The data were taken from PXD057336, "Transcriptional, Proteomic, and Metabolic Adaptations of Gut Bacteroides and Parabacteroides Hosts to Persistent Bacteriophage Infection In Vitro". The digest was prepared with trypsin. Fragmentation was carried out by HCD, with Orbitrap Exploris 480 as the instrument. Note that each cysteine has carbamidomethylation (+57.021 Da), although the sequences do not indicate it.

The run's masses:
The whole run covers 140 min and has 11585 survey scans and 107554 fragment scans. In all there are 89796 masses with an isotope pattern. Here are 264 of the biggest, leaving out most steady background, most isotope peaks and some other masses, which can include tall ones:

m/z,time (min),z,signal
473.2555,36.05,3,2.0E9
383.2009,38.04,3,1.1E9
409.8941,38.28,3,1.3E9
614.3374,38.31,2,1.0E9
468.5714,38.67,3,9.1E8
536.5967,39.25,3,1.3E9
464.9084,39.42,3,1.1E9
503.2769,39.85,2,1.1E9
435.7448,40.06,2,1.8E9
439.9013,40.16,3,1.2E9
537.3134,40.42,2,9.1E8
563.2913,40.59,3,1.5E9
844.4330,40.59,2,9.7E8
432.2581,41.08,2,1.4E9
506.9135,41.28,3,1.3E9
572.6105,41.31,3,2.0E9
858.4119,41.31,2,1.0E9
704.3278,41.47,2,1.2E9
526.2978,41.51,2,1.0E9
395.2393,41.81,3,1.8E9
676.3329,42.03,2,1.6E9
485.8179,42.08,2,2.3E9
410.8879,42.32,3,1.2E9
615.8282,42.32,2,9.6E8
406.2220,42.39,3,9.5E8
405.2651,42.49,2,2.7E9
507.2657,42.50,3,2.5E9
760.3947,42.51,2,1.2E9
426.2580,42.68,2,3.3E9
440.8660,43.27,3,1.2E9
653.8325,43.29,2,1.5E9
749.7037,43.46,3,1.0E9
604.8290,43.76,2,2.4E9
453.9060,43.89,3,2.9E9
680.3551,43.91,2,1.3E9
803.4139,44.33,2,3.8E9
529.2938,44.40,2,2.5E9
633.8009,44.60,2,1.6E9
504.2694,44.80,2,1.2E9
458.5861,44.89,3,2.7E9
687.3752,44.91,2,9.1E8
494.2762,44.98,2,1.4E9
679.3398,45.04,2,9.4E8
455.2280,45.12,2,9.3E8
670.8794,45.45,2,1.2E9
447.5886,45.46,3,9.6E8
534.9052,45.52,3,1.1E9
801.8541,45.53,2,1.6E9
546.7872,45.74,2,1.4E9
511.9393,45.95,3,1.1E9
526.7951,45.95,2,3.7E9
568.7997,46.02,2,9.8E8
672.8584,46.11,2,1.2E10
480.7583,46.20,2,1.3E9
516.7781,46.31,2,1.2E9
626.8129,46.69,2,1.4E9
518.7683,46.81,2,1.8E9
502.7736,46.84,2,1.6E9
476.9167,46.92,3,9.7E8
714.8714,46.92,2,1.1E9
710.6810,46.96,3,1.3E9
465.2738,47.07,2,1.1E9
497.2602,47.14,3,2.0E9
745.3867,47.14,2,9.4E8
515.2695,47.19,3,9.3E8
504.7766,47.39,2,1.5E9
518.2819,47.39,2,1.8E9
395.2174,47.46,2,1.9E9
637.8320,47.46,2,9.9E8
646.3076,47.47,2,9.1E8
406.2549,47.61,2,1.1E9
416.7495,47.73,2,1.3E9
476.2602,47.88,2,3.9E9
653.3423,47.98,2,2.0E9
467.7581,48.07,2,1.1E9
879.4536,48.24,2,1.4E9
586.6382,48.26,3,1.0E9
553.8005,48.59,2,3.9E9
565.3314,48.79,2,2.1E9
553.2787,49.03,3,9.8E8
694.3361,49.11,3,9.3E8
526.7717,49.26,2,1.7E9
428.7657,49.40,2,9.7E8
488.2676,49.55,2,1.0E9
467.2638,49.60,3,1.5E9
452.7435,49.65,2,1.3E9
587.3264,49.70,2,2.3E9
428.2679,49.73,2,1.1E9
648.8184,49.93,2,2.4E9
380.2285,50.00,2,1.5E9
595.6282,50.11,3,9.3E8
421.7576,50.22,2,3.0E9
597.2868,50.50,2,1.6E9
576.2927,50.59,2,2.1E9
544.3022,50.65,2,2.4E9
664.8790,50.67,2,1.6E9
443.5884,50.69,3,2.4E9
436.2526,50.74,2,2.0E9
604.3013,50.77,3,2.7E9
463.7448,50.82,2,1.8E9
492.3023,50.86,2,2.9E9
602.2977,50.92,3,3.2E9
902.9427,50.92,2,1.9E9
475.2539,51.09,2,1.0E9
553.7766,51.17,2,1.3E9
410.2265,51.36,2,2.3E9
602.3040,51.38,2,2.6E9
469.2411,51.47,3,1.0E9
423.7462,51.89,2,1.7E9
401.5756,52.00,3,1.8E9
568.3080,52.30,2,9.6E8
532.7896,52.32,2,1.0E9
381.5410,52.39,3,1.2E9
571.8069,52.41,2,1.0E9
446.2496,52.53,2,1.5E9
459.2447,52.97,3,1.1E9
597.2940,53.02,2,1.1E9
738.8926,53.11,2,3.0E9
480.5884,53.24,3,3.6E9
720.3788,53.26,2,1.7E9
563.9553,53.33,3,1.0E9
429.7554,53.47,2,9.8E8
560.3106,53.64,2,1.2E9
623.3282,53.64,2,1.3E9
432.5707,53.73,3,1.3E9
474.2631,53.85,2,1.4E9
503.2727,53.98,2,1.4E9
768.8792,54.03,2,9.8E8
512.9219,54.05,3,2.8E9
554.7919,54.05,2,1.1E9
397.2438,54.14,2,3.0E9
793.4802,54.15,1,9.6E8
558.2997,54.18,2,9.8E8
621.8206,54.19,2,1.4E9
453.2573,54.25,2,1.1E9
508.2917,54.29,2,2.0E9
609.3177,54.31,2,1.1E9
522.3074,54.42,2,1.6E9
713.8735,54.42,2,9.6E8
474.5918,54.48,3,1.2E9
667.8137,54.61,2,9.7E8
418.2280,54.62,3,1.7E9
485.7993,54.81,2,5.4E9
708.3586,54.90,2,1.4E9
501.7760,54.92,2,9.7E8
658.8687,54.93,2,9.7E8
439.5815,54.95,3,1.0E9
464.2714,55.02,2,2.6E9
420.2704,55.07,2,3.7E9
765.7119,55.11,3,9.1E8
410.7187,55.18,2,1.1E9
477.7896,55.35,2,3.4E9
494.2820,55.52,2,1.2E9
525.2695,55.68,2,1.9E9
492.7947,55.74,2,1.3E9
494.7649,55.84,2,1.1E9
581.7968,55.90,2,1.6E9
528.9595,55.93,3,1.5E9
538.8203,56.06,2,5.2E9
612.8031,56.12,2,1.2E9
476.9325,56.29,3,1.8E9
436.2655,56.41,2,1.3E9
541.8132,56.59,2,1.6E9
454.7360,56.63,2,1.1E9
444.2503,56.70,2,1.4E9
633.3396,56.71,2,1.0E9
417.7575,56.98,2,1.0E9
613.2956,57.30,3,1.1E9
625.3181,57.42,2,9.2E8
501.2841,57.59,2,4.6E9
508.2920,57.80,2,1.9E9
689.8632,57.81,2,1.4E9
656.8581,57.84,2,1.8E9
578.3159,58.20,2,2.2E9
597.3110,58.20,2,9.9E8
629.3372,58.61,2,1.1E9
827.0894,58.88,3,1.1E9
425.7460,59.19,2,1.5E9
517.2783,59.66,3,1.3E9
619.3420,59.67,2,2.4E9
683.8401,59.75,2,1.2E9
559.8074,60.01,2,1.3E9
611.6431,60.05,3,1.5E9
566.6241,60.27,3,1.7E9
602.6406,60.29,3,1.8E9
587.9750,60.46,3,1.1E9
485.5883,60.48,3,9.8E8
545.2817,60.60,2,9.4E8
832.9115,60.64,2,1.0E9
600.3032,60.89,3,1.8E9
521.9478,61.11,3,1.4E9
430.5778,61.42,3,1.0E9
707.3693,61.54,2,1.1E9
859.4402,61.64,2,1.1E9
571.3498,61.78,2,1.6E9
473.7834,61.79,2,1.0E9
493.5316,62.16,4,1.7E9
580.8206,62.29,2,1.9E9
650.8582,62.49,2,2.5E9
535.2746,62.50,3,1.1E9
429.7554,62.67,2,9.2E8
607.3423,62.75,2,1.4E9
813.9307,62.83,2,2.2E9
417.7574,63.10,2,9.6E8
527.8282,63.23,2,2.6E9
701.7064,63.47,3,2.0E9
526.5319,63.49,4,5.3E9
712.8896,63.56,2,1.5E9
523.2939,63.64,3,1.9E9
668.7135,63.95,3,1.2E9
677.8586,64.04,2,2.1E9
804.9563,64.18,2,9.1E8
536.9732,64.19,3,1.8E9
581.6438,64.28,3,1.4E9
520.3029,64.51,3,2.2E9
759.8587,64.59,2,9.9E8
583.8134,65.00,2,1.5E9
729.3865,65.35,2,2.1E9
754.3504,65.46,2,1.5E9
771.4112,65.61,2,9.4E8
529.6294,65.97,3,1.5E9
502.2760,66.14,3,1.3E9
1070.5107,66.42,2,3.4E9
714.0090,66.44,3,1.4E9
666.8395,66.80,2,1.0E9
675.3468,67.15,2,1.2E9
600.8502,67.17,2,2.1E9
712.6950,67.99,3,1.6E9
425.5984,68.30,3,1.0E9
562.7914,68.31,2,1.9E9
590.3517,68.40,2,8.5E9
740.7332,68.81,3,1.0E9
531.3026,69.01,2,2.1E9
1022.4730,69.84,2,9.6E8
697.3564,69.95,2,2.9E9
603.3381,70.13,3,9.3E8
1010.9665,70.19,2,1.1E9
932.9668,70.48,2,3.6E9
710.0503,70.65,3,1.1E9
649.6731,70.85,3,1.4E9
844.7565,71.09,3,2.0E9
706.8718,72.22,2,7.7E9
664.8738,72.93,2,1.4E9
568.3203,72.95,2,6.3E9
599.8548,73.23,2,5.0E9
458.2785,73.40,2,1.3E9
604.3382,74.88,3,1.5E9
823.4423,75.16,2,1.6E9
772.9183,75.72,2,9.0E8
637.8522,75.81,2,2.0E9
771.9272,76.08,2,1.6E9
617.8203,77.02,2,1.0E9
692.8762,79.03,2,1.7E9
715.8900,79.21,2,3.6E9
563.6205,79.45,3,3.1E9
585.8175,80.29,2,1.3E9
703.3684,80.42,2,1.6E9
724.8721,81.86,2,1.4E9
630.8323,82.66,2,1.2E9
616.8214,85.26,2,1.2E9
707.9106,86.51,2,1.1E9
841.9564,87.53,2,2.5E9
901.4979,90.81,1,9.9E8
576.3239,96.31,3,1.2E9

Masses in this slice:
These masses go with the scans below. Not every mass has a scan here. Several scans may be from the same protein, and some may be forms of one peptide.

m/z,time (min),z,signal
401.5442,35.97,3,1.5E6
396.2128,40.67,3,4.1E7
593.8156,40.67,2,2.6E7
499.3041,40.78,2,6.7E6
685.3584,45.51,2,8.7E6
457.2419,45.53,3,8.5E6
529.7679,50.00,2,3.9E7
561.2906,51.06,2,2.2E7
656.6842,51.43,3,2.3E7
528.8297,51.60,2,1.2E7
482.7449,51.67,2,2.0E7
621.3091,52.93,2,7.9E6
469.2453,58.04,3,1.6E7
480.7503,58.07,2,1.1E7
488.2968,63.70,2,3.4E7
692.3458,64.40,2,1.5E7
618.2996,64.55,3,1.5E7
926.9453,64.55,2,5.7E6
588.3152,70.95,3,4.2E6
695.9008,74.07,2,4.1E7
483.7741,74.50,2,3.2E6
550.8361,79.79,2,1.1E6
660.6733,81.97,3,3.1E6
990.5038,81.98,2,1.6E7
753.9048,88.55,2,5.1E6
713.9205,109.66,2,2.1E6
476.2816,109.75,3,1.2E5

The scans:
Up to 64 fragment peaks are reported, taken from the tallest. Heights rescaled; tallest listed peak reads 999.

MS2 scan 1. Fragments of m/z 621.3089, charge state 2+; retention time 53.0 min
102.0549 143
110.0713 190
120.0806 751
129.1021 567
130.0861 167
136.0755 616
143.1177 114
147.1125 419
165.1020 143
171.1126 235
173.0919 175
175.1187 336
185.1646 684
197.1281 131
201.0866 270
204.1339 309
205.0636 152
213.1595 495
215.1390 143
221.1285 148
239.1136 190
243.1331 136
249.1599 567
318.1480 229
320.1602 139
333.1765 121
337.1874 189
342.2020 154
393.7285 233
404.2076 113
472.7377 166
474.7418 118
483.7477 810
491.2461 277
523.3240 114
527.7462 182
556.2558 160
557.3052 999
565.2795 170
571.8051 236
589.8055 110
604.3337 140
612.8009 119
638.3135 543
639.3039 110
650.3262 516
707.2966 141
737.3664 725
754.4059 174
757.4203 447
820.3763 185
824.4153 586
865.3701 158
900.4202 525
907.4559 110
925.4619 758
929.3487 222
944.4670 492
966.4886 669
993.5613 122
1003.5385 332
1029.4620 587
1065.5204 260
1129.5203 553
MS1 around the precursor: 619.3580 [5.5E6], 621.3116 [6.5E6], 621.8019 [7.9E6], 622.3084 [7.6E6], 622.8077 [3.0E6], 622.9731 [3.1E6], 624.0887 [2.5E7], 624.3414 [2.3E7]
Assignment: VLEYSPSAGYR, probability 99%
Protein: Aspartate aminotransferase (aspC, A0A6N2W3U1, Bacteroides intestinalis)
Labelled peaks:
175.1187: y1
650.3262: y6
900.4202: y8
1029.4620: y9
213.1595: b2
342.2020: b3
185.1646: a2
612.8009: parent-NH3^2
102.0549: immonium E
136.0755: immonium Y
Probably co-isolated: IGM[Oxidation]TSVFSAEGK, charge 2, m/z 621.80; its peaks: y1 147.1125, b2 171.1126, y2 204.1339, b3 318.1480, y3 333.1765, y5 491.2461, y6 638.3135, y8 824.4153, y9 925.4619, y11 1129.5203

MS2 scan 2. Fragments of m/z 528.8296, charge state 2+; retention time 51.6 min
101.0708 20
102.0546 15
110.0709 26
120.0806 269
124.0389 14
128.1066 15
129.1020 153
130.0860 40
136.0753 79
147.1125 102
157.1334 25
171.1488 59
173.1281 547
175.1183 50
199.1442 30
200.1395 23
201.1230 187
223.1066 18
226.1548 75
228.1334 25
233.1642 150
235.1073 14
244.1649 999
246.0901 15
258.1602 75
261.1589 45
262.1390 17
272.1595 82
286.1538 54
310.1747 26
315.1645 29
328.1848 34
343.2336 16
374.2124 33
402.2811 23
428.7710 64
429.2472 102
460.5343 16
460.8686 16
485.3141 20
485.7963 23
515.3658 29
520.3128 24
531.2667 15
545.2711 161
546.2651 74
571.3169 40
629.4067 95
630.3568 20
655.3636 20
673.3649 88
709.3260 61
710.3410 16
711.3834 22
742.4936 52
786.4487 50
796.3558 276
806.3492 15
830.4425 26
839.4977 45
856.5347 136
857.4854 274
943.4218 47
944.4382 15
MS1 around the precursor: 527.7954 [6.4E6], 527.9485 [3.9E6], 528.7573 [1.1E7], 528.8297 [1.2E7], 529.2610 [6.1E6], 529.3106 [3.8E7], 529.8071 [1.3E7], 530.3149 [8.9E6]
Assignment: SLNLNIVKR, probability 99%
Protein: Helix-turn-helix domain-containing protein (DWX27_18510, A0A412P3X9, Bacteroides intestinalis)
Labelled peaks:
175.1183: y1
402.2811: y3
515.3658: y4
629.4067: y5
742.4936: y6
856.5347: y7
428.7710: y7^2
485.3141: y8^2
201.1230: b2
315.1645: b3
173.1281: a2
520.3128: parent-NH3^2
Probably co-isolated: SIAIKPWDK, charge 2, m/z 529.30; its peaks: y1 147.1125, y2 262.1390, b3 272.1595, y4 545.2711, y5 673.3649, y6 786.4487, y7 857.4854

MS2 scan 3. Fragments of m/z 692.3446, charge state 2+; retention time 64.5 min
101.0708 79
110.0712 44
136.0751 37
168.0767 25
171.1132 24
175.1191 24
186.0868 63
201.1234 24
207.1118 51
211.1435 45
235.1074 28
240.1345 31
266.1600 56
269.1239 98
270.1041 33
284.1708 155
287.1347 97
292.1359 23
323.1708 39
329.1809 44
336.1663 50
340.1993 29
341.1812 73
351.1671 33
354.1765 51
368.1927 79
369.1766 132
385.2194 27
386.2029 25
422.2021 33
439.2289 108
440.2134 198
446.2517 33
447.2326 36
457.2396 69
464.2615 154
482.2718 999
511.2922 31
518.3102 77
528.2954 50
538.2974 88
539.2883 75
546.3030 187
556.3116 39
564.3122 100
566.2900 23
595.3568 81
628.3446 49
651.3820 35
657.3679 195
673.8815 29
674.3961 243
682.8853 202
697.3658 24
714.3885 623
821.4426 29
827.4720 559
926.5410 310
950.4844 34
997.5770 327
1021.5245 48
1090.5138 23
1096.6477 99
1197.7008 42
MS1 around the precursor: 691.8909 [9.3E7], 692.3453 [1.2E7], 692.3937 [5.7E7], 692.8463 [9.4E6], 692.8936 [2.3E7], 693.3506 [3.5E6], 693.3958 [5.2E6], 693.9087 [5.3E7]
Assignment: AYQAEMESIITK, probability 90%
Protein: Helix-turn-helix domain-containing protein (DWX27_18510, A0A412P3X9, Bacteroides intestinalis)
Labelled peaks:
821.4426: y7
950.4844: y8
1021.5245: y9
235.1074: b2
566.2900: y10-H2O^2
207.1118: a2
101.0708: immonium Q
136.0751: immonium Y
Probably co-isolated: QGTVAVIGPLGNTR, charge 2, m/z 691.89; its peaks: y1 175.1191, b2 186.0868, b3 287.1347, b4 386.2029, y4 447.2326, b5 457.2396, b6 556.3116, y6 657.3679, y7 714.3885, y8 827.4720, y9 926.5410, y10 997.5770, y11 1096.6477, y12 1197.7008

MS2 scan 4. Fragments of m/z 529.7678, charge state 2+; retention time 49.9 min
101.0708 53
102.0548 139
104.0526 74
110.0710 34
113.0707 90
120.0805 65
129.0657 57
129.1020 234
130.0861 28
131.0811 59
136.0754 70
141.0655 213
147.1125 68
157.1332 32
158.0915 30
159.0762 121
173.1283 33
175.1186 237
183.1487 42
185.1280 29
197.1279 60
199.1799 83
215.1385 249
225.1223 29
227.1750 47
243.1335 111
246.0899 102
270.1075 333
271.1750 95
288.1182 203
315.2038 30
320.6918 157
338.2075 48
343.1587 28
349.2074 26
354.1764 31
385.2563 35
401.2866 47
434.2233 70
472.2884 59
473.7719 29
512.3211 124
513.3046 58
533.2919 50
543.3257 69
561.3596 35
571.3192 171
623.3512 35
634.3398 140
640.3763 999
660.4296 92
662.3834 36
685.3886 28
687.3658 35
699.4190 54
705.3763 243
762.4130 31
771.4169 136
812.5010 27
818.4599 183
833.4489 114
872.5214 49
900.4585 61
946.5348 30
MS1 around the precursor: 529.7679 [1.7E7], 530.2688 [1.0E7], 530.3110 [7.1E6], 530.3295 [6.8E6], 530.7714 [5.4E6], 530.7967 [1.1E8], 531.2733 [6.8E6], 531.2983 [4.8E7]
Assignment: GTEMPASPIR, probability 99%
Protein: Aspartate aminotransferase (aspC, A0A6N2W3U1, Bacteroides intestinalis)
Labelled peaks:
175.1186: y1
385.2563: y3
472.2884: y4
543.3257: y5
640.3763: y6
320.6918: y6^2
771.4169: y7
900.4585: y8
159.0762: b2
288.1182: b3
158.0915: y1-NH3
271.1750: y2-NH3
623.3512: y6-NH3
141.0655: b2-H2O
270.1075: b3-H2O
131.0811: a2
102.0548: immonium E
104.0526: immonium M

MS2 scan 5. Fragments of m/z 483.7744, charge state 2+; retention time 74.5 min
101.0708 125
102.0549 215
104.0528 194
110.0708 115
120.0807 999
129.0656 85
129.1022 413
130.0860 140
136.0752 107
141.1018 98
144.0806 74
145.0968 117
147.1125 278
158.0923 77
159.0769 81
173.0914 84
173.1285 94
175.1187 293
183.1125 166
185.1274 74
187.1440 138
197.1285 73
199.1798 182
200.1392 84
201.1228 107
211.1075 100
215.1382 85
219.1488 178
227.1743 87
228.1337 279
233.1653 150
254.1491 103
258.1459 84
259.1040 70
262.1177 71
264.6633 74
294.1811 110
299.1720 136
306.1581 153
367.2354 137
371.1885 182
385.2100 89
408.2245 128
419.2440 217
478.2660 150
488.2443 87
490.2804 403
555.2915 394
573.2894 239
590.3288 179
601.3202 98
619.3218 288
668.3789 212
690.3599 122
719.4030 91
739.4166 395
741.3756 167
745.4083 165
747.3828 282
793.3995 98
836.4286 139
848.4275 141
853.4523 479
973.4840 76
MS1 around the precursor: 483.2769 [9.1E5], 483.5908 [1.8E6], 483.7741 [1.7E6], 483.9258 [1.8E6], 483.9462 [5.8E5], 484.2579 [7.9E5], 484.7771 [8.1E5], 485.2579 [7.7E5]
Assignment: INALFNFK, probability 99%
Protein: DUF5110 domain-containing protein (DWZ32_02665, A0AB37MHD4, Bacteroides intestinalis)
Labelled peaks:
147.1125: y1
294.1811: y2
408.2245: y3
555.2915: y4
668.3789: y5
739.4166: y6
853.4523: y7
228.1337: b2
299.1720: b3
129.1022: y1-H2O
130.0860: y1-NH3
836.4286: y7-NH3
211.1075: b2-NH3
200.1392: a2
120.0807: immonium F
Probably co-isolated: MKDIITGAEALMR, charge 3, m/z 483.59; its peaks: y1 175.1187, y2 306.1581, y3 419.2440, y4 490.2804, y5 619.3218, y6 690.3599, y7 747.3828, y8 848.4275

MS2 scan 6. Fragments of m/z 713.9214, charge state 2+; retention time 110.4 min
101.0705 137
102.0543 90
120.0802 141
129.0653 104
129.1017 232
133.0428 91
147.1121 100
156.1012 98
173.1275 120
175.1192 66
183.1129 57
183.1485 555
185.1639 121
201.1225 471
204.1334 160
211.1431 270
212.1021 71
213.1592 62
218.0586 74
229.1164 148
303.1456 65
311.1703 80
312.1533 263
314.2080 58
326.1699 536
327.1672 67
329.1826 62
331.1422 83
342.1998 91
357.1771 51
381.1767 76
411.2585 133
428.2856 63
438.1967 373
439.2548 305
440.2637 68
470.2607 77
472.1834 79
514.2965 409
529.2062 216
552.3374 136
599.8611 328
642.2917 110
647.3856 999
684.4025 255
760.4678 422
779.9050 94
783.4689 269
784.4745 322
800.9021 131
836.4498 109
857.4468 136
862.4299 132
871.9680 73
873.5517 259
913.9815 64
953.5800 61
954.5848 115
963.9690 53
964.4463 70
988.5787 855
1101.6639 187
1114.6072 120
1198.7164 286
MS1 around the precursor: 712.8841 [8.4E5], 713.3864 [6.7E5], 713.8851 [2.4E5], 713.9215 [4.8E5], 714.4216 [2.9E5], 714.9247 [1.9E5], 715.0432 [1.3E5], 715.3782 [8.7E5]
Assignment: EVPIDIIPLYVR, probability 99%
Protein: DUF5110 domain-containing protein (DWZ32_02665, A0AB37MHD4, Bacteroides intestinalis)
Labelled peaks:
175.1192: y1
647.3856: y5
760.4678: y6
873.5517: y7
988.5787: y8
1101.6639: y9
1198.7164: y10
599.8611: y10^2
229.1164: b2
326.1699: b3
439.2548: b4
102.0543: a1
201.1225: a2
411.2585: a4
183.1485: internal PI-CO
211.1431: internal PI
342.1998: internal IDI
552.3374: internal PIDII

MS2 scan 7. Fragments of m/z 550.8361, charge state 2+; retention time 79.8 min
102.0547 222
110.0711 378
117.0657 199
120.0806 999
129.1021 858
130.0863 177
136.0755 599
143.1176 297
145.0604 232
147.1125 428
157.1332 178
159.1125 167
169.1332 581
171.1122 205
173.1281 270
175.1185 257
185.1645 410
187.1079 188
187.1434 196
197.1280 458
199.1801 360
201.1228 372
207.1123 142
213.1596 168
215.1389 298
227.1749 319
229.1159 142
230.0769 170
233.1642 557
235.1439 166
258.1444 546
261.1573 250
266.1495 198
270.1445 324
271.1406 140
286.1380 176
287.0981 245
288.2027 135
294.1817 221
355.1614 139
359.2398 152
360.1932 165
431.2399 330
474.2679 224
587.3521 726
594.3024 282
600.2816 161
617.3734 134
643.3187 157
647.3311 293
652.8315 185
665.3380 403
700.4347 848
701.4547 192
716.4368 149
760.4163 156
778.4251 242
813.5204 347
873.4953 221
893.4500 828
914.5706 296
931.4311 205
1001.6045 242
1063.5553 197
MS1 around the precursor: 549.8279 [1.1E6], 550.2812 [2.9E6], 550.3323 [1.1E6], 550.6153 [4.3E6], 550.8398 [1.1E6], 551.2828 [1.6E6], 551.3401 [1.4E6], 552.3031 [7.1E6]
Assignment: VSTLIIDAIR, probability 99%
Protein: Helix-turn-helix domain-containing protein (DWX27_18510, A0A412P3X9, Bacteroides intestinalis)
Labelled peaks:
175.1185: y1
288.2027: y2
359.2398: y3
474.2679: y4
587.3521: y5
294.1817: y5^2
700.4347: y6
813.5204: y7
914.5706: y8
1001.6045: y9
187.1079: b2
270.1445: b3-H2O
159.1125: a2
Probably co-isolated: SGLVDNGIDLAYHFK, charge 3, m/z 550.28; its peaks: b2 145.0604, y1 147.1125, b3 258.1444, y3 431.2399, y4 594.3024, y5 665.3380, y6 778.4251, y7 893.4500, y9 1063.5553

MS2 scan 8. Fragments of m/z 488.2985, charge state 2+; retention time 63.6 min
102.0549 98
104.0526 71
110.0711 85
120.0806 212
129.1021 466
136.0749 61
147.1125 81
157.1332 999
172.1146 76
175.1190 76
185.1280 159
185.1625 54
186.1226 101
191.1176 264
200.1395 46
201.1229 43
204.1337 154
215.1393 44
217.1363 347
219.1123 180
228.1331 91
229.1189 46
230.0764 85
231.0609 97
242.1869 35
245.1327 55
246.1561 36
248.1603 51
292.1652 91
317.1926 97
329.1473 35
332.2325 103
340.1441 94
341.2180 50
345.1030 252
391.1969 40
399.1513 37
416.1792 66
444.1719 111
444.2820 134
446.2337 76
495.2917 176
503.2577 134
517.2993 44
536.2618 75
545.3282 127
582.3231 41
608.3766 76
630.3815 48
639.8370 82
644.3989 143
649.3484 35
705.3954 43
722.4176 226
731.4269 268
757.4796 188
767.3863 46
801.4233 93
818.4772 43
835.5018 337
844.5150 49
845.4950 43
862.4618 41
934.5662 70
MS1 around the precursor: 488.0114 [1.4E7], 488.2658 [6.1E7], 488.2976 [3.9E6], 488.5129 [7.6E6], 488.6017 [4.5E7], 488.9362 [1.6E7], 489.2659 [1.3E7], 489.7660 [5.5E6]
Assignment: AFLVTPVTK, probability 99%
Protein: DUF5110 domain-containing protein (DWZ32_02665, A0AB37MHD4, Bacteroides intestinalis)
Labelled peaks:
147.1125: y1
248.1603: y2
444.2820: y4
545.3282: y5
644.3989: y6
757.4796: y7
219.1123: b2
129.1021: y1-H2O
191.1176: a2
120.0806: immonium F
Probably co-isolated: AMHPVLEELKGQIGEAAR, charge 4, m/z 488.01; its peaks: y1 175.1190, y2 246.1561, y3 317.1926, b3 340.1441, y4 446.2337, y5 503.2577, b5 536.2618, b6 649.3484, y8 801.4233

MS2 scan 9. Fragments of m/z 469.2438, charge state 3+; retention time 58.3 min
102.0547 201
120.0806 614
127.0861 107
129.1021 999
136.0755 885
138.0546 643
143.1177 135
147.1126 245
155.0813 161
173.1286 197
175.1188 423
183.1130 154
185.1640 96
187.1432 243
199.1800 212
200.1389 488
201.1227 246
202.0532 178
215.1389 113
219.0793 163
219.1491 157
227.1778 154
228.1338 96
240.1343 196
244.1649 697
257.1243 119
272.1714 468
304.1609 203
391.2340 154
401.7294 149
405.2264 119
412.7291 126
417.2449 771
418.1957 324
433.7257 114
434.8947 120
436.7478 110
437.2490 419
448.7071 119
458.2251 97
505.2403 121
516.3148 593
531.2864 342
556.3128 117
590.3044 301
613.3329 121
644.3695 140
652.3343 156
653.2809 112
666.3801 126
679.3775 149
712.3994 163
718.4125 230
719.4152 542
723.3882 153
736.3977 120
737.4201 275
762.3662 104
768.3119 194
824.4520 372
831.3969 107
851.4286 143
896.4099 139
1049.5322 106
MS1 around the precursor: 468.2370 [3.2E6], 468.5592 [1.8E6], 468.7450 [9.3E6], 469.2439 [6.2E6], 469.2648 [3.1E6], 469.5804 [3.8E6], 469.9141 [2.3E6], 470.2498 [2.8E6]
Assignment: VEKFEELINER, probability 90%
Protein: Aspartate aminotransferase (aspC, A0A6N2W3U1, Bacteroides intestinalis)
Labelled peaks:
175.1188: y1
304.1609: y2
531.2864: y4
644.3695: y5
1049.5322: y8
762.3662: b6
201.1227: a2
102.0547: immonium E
120.0806: immonium F

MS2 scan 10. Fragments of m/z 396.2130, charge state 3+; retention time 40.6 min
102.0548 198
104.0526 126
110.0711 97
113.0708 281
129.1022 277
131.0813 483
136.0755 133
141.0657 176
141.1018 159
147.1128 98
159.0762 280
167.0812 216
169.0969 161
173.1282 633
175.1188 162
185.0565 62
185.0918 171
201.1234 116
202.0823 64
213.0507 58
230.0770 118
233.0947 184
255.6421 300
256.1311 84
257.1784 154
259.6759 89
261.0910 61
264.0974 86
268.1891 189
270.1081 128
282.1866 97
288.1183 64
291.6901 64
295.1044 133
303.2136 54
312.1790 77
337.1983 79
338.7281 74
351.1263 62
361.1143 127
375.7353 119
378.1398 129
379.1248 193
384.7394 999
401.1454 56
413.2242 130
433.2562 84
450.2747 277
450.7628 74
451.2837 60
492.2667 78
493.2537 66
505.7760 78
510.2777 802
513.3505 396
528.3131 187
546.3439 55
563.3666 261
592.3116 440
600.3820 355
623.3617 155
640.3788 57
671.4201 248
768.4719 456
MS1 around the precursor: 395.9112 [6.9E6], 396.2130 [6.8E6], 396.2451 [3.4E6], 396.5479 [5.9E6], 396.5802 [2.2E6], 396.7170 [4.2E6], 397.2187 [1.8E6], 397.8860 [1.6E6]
Compared with scan 4, this peptide measures about 128.10 Da heavier. Recurring here: that scan's b2 and b3. Shifted by that mass: that scan's y1 to 303.2136 (y2 here), y3 to 513.3505 (y4 here), y4 to 600.3820 (y5 here), y5 to 671.4201 (y6 here), y6 to 768.4719 (y7 here).
Assignment: GTEMPASPIRK, probability 99%
Protein: Aspartate aminotransferase (aspC, A0A6N2W3U1, Bacteroides intestinalis)
Labelled peaks:
147.1128: y1
303.2136: y2
513.3505: y4
257.1784: y4^2
600.3820: y5
671.4201: y6
768.4719: y7
384.7394: y7^2
159.0762: b2
288.1183: b3
129.1022: y1-H2O
291.6901: y5-H2O^2
375.7353: y7-H2O^2
505.7760: y9-H2O^2
141.0657: b2-H2O
270.1081: b3-H2O
401.1454: b4-H2O
131.0813: a2
256.1311: internal PAS
102.0548: immonium E
104.0526: immonium M
Probably co-isolated: KAHLILPTHR, charge 3, m/z 395.91; its peaks: y1 175.1188, y2 312.1790, b3 337.1983, y3 413.2242, y4 510.2777, b5 563.3666, y5 623.3617

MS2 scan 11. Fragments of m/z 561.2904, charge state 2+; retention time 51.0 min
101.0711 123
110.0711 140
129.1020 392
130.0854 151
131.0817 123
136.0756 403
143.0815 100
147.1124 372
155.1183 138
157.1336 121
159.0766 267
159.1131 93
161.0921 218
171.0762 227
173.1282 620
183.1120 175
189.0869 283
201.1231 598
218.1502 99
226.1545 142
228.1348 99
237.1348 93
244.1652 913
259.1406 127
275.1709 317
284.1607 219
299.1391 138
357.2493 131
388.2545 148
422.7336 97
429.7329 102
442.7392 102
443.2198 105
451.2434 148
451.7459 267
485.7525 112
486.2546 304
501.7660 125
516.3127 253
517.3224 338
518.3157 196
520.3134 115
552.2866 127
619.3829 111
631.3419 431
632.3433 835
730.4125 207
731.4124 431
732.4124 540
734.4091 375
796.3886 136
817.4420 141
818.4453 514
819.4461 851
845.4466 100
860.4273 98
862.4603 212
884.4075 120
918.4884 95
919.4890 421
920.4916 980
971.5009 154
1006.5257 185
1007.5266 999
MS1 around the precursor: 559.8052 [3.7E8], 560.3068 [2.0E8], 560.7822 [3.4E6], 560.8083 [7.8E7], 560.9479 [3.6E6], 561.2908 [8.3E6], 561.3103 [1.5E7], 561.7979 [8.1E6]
Assignment: TGTQDVYLPK, probability 90%
Protein: DUF5110 domain-containing protein (DWZ32_02665, A0AB37MHD4, Bacteroides intestinalis)
Labelled peaks:
147.1124: y1
244.1652: y2
357.2493: y3
520.3134: y4
619.3829: y5
734.4091: y6
862.4603: y7
159.0766: b2
129.1020: y1-H2O
130.0854: y1-NH3
226.1545: y2-H2O
845.4466: y7-NH3
422.7336: y7-H2O^2
501.7660: y9-H2O^2
131.0817: a2
552.2866: parent-H2O^2
101.0711: immonium Q
136.0756: immonium Y
Probably co-isolated: LSTSVDGALGAK, charge 2, m/z 559.81; its peaks: b2 201.1231, y2 218.1502, y3 275.1709, y4 388.2545, y6 516.3127, y7 631.3419, y8 730.4125, y9 817.4420, y10 918.4884

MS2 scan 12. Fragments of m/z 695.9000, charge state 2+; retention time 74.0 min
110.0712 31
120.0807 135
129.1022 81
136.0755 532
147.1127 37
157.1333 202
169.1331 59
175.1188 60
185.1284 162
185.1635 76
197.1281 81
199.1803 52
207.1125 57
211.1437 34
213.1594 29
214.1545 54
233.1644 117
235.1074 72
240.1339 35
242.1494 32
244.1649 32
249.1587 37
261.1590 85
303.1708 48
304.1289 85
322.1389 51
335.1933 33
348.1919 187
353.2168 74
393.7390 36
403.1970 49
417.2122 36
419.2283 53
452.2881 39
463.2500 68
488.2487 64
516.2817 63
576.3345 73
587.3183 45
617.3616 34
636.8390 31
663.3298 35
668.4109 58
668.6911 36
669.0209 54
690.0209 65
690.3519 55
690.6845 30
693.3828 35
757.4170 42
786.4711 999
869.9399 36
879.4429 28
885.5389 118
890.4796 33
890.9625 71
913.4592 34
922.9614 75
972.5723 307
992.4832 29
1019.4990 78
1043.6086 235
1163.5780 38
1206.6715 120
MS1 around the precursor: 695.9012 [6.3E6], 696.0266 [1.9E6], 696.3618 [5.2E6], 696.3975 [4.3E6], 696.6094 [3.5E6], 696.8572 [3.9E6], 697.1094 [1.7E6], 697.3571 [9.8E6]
Assignment: ALYASVPIIQSTK, probability 99%
Protein: DUF5110 domain-containing protein (DWZ32_02665, A0AB37MHD4, Bacteroides intestinalis)
Labelled peaks:
147.1127: y1
335.1933: y3
463.2500: y4
576.3345: y5
786.4711: y7
393.7390: y7^2
885.5389: y8
972.5723: y9
1043.6086: y10
1206.6715: y11
185.1284: b2
348.1919: b3
419.2283: b4
129.1022: y1-H2O
488.2487: b5-H2O
587.3183: b6-H2O
157.1333: a2
169.1331: internal VP-CO
197.1281: internal VP
207.1125: internal YA-CO
211.1437: internal PI
214.1545: internal IQ-CO
235.1074: internal YA
242.1494: internal IQ
304.1289: internal YAS-H2O
322.1389: internal YAS
452.2881: internal PIIQ
136.0755: immonium Y

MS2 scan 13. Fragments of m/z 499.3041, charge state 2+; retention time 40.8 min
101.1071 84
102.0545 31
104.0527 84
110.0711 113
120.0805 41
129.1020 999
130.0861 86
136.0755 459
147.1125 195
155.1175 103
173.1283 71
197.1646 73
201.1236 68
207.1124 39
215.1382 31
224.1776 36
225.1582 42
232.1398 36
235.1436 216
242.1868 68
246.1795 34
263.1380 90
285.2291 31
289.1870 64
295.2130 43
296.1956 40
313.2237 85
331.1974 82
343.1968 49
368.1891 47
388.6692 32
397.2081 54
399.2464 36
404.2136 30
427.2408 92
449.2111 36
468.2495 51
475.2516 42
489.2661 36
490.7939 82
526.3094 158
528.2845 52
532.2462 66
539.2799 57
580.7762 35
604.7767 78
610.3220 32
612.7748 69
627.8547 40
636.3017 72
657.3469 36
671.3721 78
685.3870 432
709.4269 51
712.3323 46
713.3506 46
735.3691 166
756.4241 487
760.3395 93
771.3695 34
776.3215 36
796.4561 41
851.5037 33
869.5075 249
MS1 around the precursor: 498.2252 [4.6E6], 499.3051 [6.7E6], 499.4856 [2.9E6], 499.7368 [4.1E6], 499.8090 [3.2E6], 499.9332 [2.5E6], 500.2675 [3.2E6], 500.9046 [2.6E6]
Assignment: KLAPLADAAK, probability 99%
Protein: Aspartate aminotransferase (aspC, A0A6N2W3U1, Bacteroides intestinalis)
Labelled peaks:
147.1125: y1
289.1870: y3
404.2136: y4
475.2516: y5
685.3870: y7
343.1968: y7^2
756.4241: y8
869.5075: y9
242.1868: b2
313.2237: b3
709.4269: b7
851.5037: b9
129.1020: y1-H2O
130.0861: y1-NH3
201.1236: y2-NH3
224.1776: b2-H2O
225.1582: b2-NH3
295.2130: b3-H2O
296.1956: b3-NH3
101.1071: a1
285.2291: a3
490.7939: parent-NH3^2
397.2081: internal PLAD
539.2799: internal PLADAA
Probably co-isolated: NRGVVM[Oxidation]NPVDHPMGGGEGR, charge 4, m/z 499.49; its peaks: y2 232.1398, b4 427.2408, b5 526.3094, y6 532.2462, y8 760.3395

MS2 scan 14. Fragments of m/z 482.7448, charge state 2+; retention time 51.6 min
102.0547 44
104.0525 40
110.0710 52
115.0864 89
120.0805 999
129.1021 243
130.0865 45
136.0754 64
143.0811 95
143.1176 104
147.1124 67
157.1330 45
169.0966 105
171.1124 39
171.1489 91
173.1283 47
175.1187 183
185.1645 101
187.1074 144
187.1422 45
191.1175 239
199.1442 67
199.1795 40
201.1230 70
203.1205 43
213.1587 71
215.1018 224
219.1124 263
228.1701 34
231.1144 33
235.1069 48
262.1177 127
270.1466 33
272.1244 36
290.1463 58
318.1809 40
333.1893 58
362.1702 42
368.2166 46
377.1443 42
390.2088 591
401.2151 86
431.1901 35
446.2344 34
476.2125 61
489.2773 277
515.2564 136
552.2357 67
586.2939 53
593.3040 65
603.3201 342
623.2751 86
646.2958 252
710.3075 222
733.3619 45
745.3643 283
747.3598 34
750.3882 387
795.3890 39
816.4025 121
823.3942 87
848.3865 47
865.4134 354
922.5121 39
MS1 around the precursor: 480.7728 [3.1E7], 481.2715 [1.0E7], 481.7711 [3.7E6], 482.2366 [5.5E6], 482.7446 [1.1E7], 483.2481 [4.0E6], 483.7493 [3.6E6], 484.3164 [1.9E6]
Assignment: VDFNVGTGR, probability 99%
Protein: DUF5110 domain-containing protein (DWZ32_02665, A0AB37MHD4, Bacteroides intestinalis)
Labelled peaks:
175.1187: y1
333.1893: y3
390.2088: y4
489.2773: y5
603.3201: y6
750.3882: y7
865.4134: y8
215.1018: b2
362.1702: b3
476.2125: b4
586.2939: y6-NH3
848.3865: y8-NH3
187.1074: a2
262.1177: internal FN
377.1443: internal DFN
120.0805: immonium F
Probably co-isolated: FAVMNPER, charge 2, m/z 482.24; its peaks: b2 219.1124, b3 318.1809, y3 401.2151, y4 515.2564, y5 646.2958, y6 745.3643, y7 816.4025

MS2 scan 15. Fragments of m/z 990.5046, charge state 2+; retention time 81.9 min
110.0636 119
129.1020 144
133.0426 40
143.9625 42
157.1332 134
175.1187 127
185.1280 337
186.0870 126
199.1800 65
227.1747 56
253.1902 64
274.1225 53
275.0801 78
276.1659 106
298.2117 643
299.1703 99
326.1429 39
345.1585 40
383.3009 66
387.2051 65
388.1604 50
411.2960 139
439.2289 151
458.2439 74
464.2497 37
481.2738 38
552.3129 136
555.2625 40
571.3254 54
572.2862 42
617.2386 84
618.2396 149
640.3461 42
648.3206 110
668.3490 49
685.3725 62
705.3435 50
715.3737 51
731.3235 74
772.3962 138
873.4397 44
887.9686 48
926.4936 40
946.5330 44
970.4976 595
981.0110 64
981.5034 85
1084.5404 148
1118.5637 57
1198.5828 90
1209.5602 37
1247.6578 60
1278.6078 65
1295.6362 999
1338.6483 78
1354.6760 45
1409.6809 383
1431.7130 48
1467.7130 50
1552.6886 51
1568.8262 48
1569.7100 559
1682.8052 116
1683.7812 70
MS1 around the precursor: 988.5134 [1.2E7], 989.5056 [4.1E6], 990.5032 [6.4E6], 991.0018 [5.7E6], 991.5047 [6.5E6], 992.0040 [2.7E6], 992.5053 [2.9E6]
Assignment: AILICNPNNPTGYLYTR, probability 99%
Protein: Aspartate aminotransferase (aspC, A0A6N2W3U1, Bacteroides intestinalis)
Labelled peaks:
175.1187: y1
276.1659: y2
439.2289: y3
552.3129: y4
715.3737: y5
772.3962: y6
873.4397: y7
970.4976: y8
1084.5404: y9
1198.5828: y10
1295.6362: y11
648.3206: y11^2
1409.6809: y12
705.3435: y12^2
1569.7100: y13
1682.8052: y14
185.1280: b2
298.2117: b3
411.2960: b4
571.3254: b5
685.3725: b6
1278.6078: y11-NH3
1552.6886: y13-NH3
668.3490: b6-NH3
157.1332: a2
383.3009: a4
981.5034: parent-H2O^2
199.1800: internal IL-CO
227.1747: internal IL
274.1225: internal IC
275.0801: internal CN
326.1429: internal NPN
387.2051: internal LIC
133.0426: immonium C(cam)

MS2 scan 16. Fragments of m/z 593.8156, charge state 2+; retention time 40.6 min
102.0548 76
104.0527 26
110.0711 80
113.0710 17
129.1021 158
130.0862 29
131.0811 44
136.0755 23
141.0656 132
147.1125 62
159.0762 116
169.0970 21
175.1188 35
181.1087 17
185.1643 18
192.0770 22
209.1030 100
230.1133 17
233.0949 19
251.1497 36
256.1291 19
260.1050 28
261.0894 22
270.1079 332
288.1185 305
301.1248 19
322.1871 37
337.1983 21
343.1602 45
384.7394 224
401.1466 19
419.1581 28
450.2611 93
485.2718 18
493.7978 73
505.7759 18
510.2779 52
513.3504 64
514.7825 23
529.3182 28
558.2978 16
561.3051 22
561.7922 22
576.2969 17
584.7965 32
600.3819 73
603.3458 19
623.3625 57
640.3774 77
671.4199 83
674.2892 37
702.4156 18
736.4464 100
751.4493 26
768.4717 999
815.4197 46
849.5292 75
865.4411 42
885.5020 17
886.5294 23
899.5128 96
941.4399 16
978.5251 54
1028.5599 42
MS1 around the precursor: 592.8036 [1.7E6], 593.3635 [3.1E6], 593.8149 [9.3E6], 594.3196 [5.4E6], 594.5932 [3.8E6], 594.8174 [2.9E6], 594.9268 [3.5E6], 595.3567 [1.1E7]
Same neutral mass as scan 10, in a different charge state and at about the same time. Recurring here: scan 10's b2, b3, y1, y4, y5, y6, y7 and y7^2.
Assignment: GTEMPASPIRK, probability 99%
Protein: Aspartate aminotransferase (aspC, A0A6N2W3U1, Bacteroides intestinalis)
Labelled peaks:
147.1125: y1
513.3504: y4
600.3819: y5
671.4199: y6
768.4717: y7
384.7394: y7^2
899.5128: y8
450.2611: y8^2
1028.5599: y9
514.7825: y9^2
159.0762: b2
288.1185: b3
419.1581: b4
129.1021: y1-H2O
130.0862: y1-NH3
751.4493: y7-NH3
505.7759: y9-H2O^2
141.0656: b2-H2O
270.1079: b3-H2O
401.1466: b4-H2O
131.0811: a2
169.0970: internal PA
233.0949: internal EM-CO
256.1291: internal PAS
261.0894: internal EM
102.0548: immonium E
104.0527: immonium M
Probably co-isolated: KAHLILPTHR, charge 2, m/z 593.36; its peaks: y1 175.1188, b3 337.1983, y4 510.2779, y5 623.3625, y6 736.4464, y7 849.5292

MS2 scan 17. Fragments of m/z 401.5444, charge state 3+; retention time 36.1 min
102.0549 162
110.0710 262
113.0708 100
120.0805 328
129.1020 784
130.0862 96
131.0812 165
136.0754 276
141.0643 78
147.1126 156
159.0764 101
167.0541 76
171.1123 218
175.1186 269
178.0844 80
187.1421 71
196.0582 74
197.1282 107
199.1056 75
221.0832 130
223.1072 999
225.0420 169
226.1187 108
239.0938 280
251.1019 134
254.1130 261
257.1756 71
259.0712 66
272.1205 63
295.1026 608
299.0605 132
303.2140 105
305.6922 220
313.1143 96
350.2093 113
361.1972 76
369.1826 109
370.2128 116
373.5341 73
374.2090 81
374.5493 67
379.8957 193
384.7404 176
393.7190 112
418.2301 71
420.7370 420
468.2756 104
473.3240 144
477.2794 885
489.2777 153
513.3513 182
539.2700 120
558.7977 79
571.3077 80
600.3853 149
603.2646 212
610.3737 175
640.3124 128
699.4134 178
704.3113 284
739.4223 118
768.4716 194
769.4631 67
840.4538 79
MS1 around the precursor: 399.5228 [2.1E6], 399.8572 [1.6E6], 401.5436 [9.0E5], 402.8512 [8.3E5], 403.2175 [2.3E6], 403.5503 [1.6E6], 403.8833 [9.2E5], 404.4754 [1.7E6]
Against scan 10, the neutral mass is about 15.99 Da heavier. Recurring here: that scan's b2, y1, y2, y4, y4^2, y5, y7 and y7^2.
Assignment: GTEM[Oxidation]PASPIRK, probability 90%
Protein: Aspartate aminotransferase (aspC, A0A6N2W3U1, Bacteroides intestinalis)
Labelled peaks:
147.1126: y1
303.2140: y2
513.3513: y4
257.1756: y4^2
600.3853: y5
768.4716: y7
384.7404: y7^2
159.0764: b2
129.1020: y1-H2O
130.0862: y1-NH3
141.0643: b2-H2O
131.0812: a2
102.0549: immonium E

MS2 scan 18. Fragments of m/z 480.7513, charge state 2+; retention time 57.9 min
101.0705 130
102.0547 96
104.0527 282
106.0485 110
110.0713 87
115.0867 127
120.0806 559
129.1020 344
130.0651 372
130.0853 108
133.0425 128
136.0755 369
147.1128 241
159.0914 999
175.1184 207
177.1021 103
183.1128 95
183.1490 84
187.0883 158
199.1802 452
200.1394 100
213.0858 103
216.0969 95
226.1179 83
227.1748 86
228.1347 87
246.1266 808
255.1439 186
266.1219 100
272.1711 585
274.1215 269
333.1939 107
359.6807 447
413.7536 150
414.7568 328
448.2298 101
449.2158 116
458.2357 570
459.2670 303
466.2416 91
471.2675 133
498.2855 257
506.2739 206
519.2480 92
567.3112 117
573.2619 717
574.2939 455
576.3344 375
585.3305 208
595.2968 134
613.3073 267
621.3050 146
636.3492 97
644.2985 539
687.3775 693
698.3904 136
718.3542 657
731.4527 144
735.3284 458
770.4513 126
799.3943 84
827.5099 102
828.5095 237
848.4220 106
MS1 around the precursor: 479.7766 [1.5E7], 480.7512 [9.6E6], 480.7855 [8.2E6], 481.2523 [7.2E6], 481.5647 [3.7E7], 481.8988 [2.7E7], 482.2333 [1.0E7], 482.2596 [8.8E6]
Assignment: CLIDGLNR, probability 98%
Protein: Aspartate aminotransferase (aspC, A0A6N2W3U1, Bacteroides intestinalis)
Labelled peaks:
175.1184: y1
459.2670: y4
574.2939: y5
687.3775: y6
274.1215: b2
133.0425: a1
246.1266: a2
Probably co-isolated: QHSLFWADGEPR, charge 3, m/z 481.56; its peaks: b2 266.1219, y2 272.1711, y4 458.2357, b4 466.2416, y5 573.2619, b5 613.3073, y6 644.2985

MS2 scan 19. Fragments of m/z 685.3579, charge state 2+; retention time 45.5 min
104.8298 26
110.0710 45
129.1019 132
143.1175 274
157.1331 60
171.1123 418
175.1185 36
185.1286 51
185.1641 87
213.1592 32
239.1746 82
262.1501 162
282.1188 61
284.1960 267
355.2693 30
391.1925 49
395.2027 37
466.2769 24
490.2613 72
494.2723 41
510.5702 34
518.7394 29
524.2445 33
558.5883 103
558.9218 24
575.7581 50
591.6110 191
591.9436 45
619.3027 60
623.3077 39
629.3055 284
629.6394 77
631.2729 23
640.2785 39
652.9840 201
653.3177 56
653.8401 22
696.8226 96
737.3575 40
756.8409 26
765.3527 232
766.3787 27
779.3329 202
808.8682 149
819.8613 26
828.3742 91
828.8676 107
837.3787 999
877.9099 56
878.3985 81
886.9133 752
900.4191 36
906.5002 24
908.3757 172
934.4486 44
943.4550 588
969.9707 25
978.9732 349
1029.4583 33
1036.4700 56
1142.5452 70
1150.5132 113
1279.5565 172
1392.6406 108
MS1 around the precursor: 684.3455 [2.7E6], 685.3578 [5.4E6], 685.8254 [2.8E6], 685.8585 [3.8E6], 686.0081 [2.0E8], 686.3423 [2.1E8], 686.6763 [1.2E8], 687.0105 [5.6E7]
Against scan 1, this peptide measures about 128.10 Da heavier. The peaks in common include that scan's y1, y8 and y9.
Assignment: KVLEYSPSAGYR, probability 90%
Protein: Aspartate aminotransferase (aspC, A0A6N2W3U1, Bacteroides intestinalis)
Labelled peaks:
175.1185: y1
395.2027: y3
737.3575: y7
900.4191: y8
1029.4583: y9
1142.5452: y10
Probably co-isolated: VALVGSHLENKECEVESR, charge 3, m/z 686.01; its peaks: b2 171.1123, y2 262.1501, b3 284.1960, y3 391.1925, y4 490.2613, y5 619.3027, y6 779.3329, b9 906.5002, y7 908.3757, y8 1036.4700, y9 1150.5132, y10 1279.5565, y11 1392.6406

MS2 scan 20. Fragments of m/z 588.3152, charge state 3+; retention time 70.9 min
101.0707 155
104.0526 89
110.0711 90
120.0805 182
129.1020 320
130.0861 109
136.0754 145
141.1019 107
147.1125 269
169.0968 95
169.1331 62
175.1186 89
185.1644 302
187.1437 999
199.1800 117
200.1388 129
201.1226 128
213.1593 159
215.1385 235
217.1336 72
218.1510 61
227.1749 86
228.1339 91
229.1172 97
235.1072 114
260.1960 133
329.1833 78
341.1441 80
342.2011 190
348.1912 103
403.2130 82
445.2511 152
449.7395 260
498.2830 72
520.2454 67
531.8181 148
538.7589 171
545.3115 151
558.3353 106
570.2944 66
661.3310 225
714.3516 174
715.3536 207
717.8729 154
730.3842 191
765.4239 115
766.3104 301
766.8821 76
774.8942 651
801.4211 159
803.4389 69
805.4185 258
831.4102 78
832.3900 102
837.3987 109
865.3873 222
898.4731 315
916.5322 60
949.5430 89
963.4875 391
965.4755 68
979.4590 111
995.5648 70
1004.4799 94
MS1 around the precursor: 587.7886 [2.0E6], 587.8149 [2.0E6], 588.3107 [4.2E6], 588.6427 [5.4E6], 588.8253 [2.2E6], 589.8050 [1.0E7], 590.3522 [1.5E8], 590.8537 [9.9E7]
Assignment: TLNIADREGTFPGMLK, probability 90%
Protein: DUF5110 domain-containing protein (DWZ32_02665, A0AB37MHD4, Bacteroides intestinalis)
Labelled peaks:
147.1125: y1
260.1960: y2
545.3115: y5
661.3310: y12^2
717.8729: y13^2
774.8942: y14^2
215.1385: b2
329.1833: b3
129.1020: y1-H2O
130.0861: y1-NH3
187.1437: a2
104.0526: immonium M
120.0805: immonium F
Probably co-isolated: HLGPDMDVPAGDIGVGGR, charge 3, m/z 588.29; its peaks: y1 175.1186, y5 445.2511, y6 558.3353, y8 730.3842, y9 801.4211, b8 865.3873, y10 898.4731

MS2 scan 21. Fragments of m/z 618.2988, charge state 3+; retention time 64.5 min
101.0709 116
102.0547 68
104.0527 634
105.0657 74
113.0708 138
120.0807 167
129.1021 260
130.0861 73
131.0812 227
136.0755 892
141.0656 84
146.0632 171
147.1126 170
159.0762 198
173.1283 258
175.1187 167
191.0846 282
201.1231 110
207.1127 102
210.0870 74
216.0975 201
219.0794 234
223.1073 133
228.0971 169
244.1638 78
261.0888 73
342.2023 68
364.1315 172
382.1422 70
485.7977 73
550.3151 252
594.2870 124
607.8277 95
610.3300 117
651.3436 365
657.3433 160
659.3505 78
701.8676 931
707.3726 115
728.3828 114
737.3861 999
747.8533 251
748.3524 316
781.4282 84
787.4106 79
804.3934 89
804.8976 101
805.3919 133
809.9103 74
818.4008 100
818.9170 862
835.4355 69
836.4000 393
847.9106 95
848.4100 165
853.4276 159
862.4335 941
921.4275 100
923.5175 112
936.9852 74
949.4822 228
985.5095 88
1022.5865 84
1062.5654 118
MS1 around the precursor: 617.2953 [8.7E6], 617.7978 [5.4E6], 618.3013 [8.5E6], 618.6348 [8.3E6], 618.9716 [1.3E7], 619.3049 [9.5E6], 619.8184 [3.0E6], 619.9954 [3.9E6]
Assignment: GTSLGDMELLSEEDKTK, probability 90%
Protein: Helix-turn-helix domain-containing protein (DWX27_18510, A0A412P3X9, Bacteroides intestinalis)
Labelled peaks:
147.1126: y1
836.4000: y7
949.4822: y8
1062.5654: y9
747.8533: y13^2
804.3934: y14^2
847.9106: y15^2
159.0762: b2
129.1021: y1-H2O
130.0861: y1-NH3
141.0656: b2-H2O
228.0971: b3-H2O
131.0812: a2
102.0547: immonium E
104.0527: immonium M
748.3524: y13^2 isotope
804.8976: y14^2 isotope
805.3919: y14^2 2nd isotope
848.4100: y15^2 isotope

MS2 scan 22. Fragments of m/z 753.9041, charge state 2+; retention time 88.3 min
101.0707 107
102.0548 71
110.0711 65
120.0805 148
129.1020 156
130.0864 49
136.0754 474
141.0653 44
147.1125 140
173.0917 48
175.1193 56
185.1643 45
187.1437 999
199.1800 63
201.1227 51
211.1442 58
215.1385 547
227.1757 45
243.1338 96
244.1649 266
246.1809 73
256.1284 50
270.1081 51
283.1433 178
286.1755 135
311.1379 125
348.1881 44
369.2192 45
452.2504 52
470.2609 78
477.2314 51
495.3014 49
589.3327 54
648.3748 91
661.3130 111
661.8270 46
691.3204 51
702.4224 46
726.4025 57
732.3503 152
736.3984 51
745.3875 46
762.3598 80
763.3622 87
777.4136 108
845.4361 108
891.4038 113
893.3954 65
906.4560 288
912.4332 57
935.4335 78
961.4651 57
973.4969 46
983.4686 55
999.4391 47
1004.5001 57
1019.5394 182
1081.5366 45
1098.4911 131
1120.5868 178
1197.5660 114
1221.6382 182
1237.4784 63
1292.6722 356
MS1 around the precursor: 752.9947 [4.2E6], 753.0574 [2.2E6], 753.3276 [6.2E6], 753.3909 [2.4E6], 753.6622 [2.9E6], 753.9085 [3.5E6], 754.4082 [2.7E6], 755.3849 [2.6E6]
Assignment: TIATTIEEGFSLPK, probability 99%
Protein: Aspartate aminotransferase (aspC, A0A6N2W3U1, Bacteroides intestinalis)
Labelled peaks:
147.1125: y1
244.1649: y2
648.3748: y6
777.4136: y7
906.4560: y8
1019.5394: y9
1120.5868: y10
1221.6382: y11
1292.6722: y12
215.1385: b2
286.1755: b3
129.1020: y1-H2O
130.0864: y1-NH3
470.2609: b5-H2O
187.1437: a2
745.3875: parent-NH3^2
173.0917: internal AT
201.1227: internal SL
211.1442: internal LP
243.1338: internal IE
102.0548: immonium E
120.0805: immonium F
Probably co-isolated: YDTMHGQFDGTIEADVENSK, charge 3, m/z 752.99; its peaks: y3 348.1881, y4 477.2314, y6 691.3204, y7 762.3598, y8 891.4038

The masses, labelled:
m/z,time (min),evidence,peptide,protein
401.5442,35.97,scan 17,GTEM[Oxidation]PASPIRK,aspC
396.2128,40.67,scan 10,GTEMPASPIRK,aspC
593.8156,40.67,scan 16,GTEMPASPIRK,aspC
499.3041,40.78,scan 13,KLAPLADAAK,aspC
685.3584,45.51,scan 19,KVLEYSPSAGYR,aspC
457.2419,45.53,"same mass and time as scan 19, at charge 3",KVLEYSPSAGYR,aspC
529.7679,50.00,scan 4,GTEMPASPIR,aspC
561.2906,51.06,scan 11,TGTQDVYLPK,DUF5110 domain-containing protein (A0AB37MHD4)
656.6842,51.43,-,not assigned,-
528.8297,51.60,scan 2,SLNLNIVKR,Helix-turn-helix domain-containing protein (A0A412P3X9)
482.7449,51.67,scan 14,VDFNVGTGR,DUF5110 domain-containing protein (A0AB37MHD4)
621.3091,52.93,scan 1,VLEYSPSAGYR,aspC
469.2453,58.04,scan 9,VEKFEELINER,aspC
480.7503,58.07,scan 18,CLIDGLNR,aspC
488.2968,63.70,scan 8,AFLVTPVTK,DUF5110 domain-containing protein (A0AB37MHD4)
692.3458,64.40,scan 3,AYQAEMESIITK,Helix-turn-helix domain-containing protein (A0A412P3X9)
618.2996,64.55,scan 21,GTSLGDMELLSEEDKTK,Helix-turn-helix domain-containing protein (A0A412P3X9)
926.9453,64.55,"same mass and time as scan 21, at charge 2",GTSLGDMELLSEEDKTK,Helix-turn-helix domain-containing protein (A0A412P3X9)
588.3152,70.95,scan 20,TLNIADREGTFPGMLK,DUF5110 domain-containing protein (A0AB37MHD4)
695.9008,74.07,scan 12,ALYASVPIIQSTK,DUF5110 domain-containing protein (A0AB37MHD4)
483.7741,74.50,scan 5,INALFNFK,DUF5110 domain-containing protein (A0AB37MHD4)
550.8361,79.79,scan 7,VSTLIIDAIR,Helix-turn-helix domain-containing protein (A0A412P3X9)
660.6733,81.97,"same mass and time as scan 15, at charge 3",AILICNPNNPTGYLYTR,aspC
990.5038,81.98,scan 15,AILICNPNNPTGYLYTR,aspC
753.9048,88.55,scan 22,TIATTIEEGFSLPK,aspC
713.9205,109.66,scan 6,EVPIDIIPLYVR,DUF5110 domain-containing protein (A0AB37MHD4)
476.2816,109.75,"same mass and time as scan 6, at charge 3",EVPIDIIPLYVR,DUF5110 domain-containing protein (A0AB37MHD4)

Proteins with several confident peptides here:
- Scans 1, 4, 9, 10, 13, 15, 16, 17, 18, 19 and 22: 9 peptides of Aspartate aminotransferase (aspC, A0A6N2W3U1, Bacteroides intestinalis). These scans cover residues 8-27, 59-70, 139-163, 166-182 and 301-308 of its 399 residues.
- Scans 2, 3, 7 and 21: 4 peptides of Helix-turn-helix domain-containing protein (DWX27_18510, A0A412P3X9, Bacteroides intestinalis). These scans cover residues 11-39, 61-70 and 103-111 of its 128 residues.
- Scans 5, 6, 8, 11, 12, 14 and 20: 7 peptides of DUF5110 domain-containing protein (DWZ32_02665, A0AB37MHD4, Bacteroides intestinalis). These scans cover residues 100-108, 178-190, 346-353, 610-618, 639-648, 670-681 and 745-760 of its 798 residues.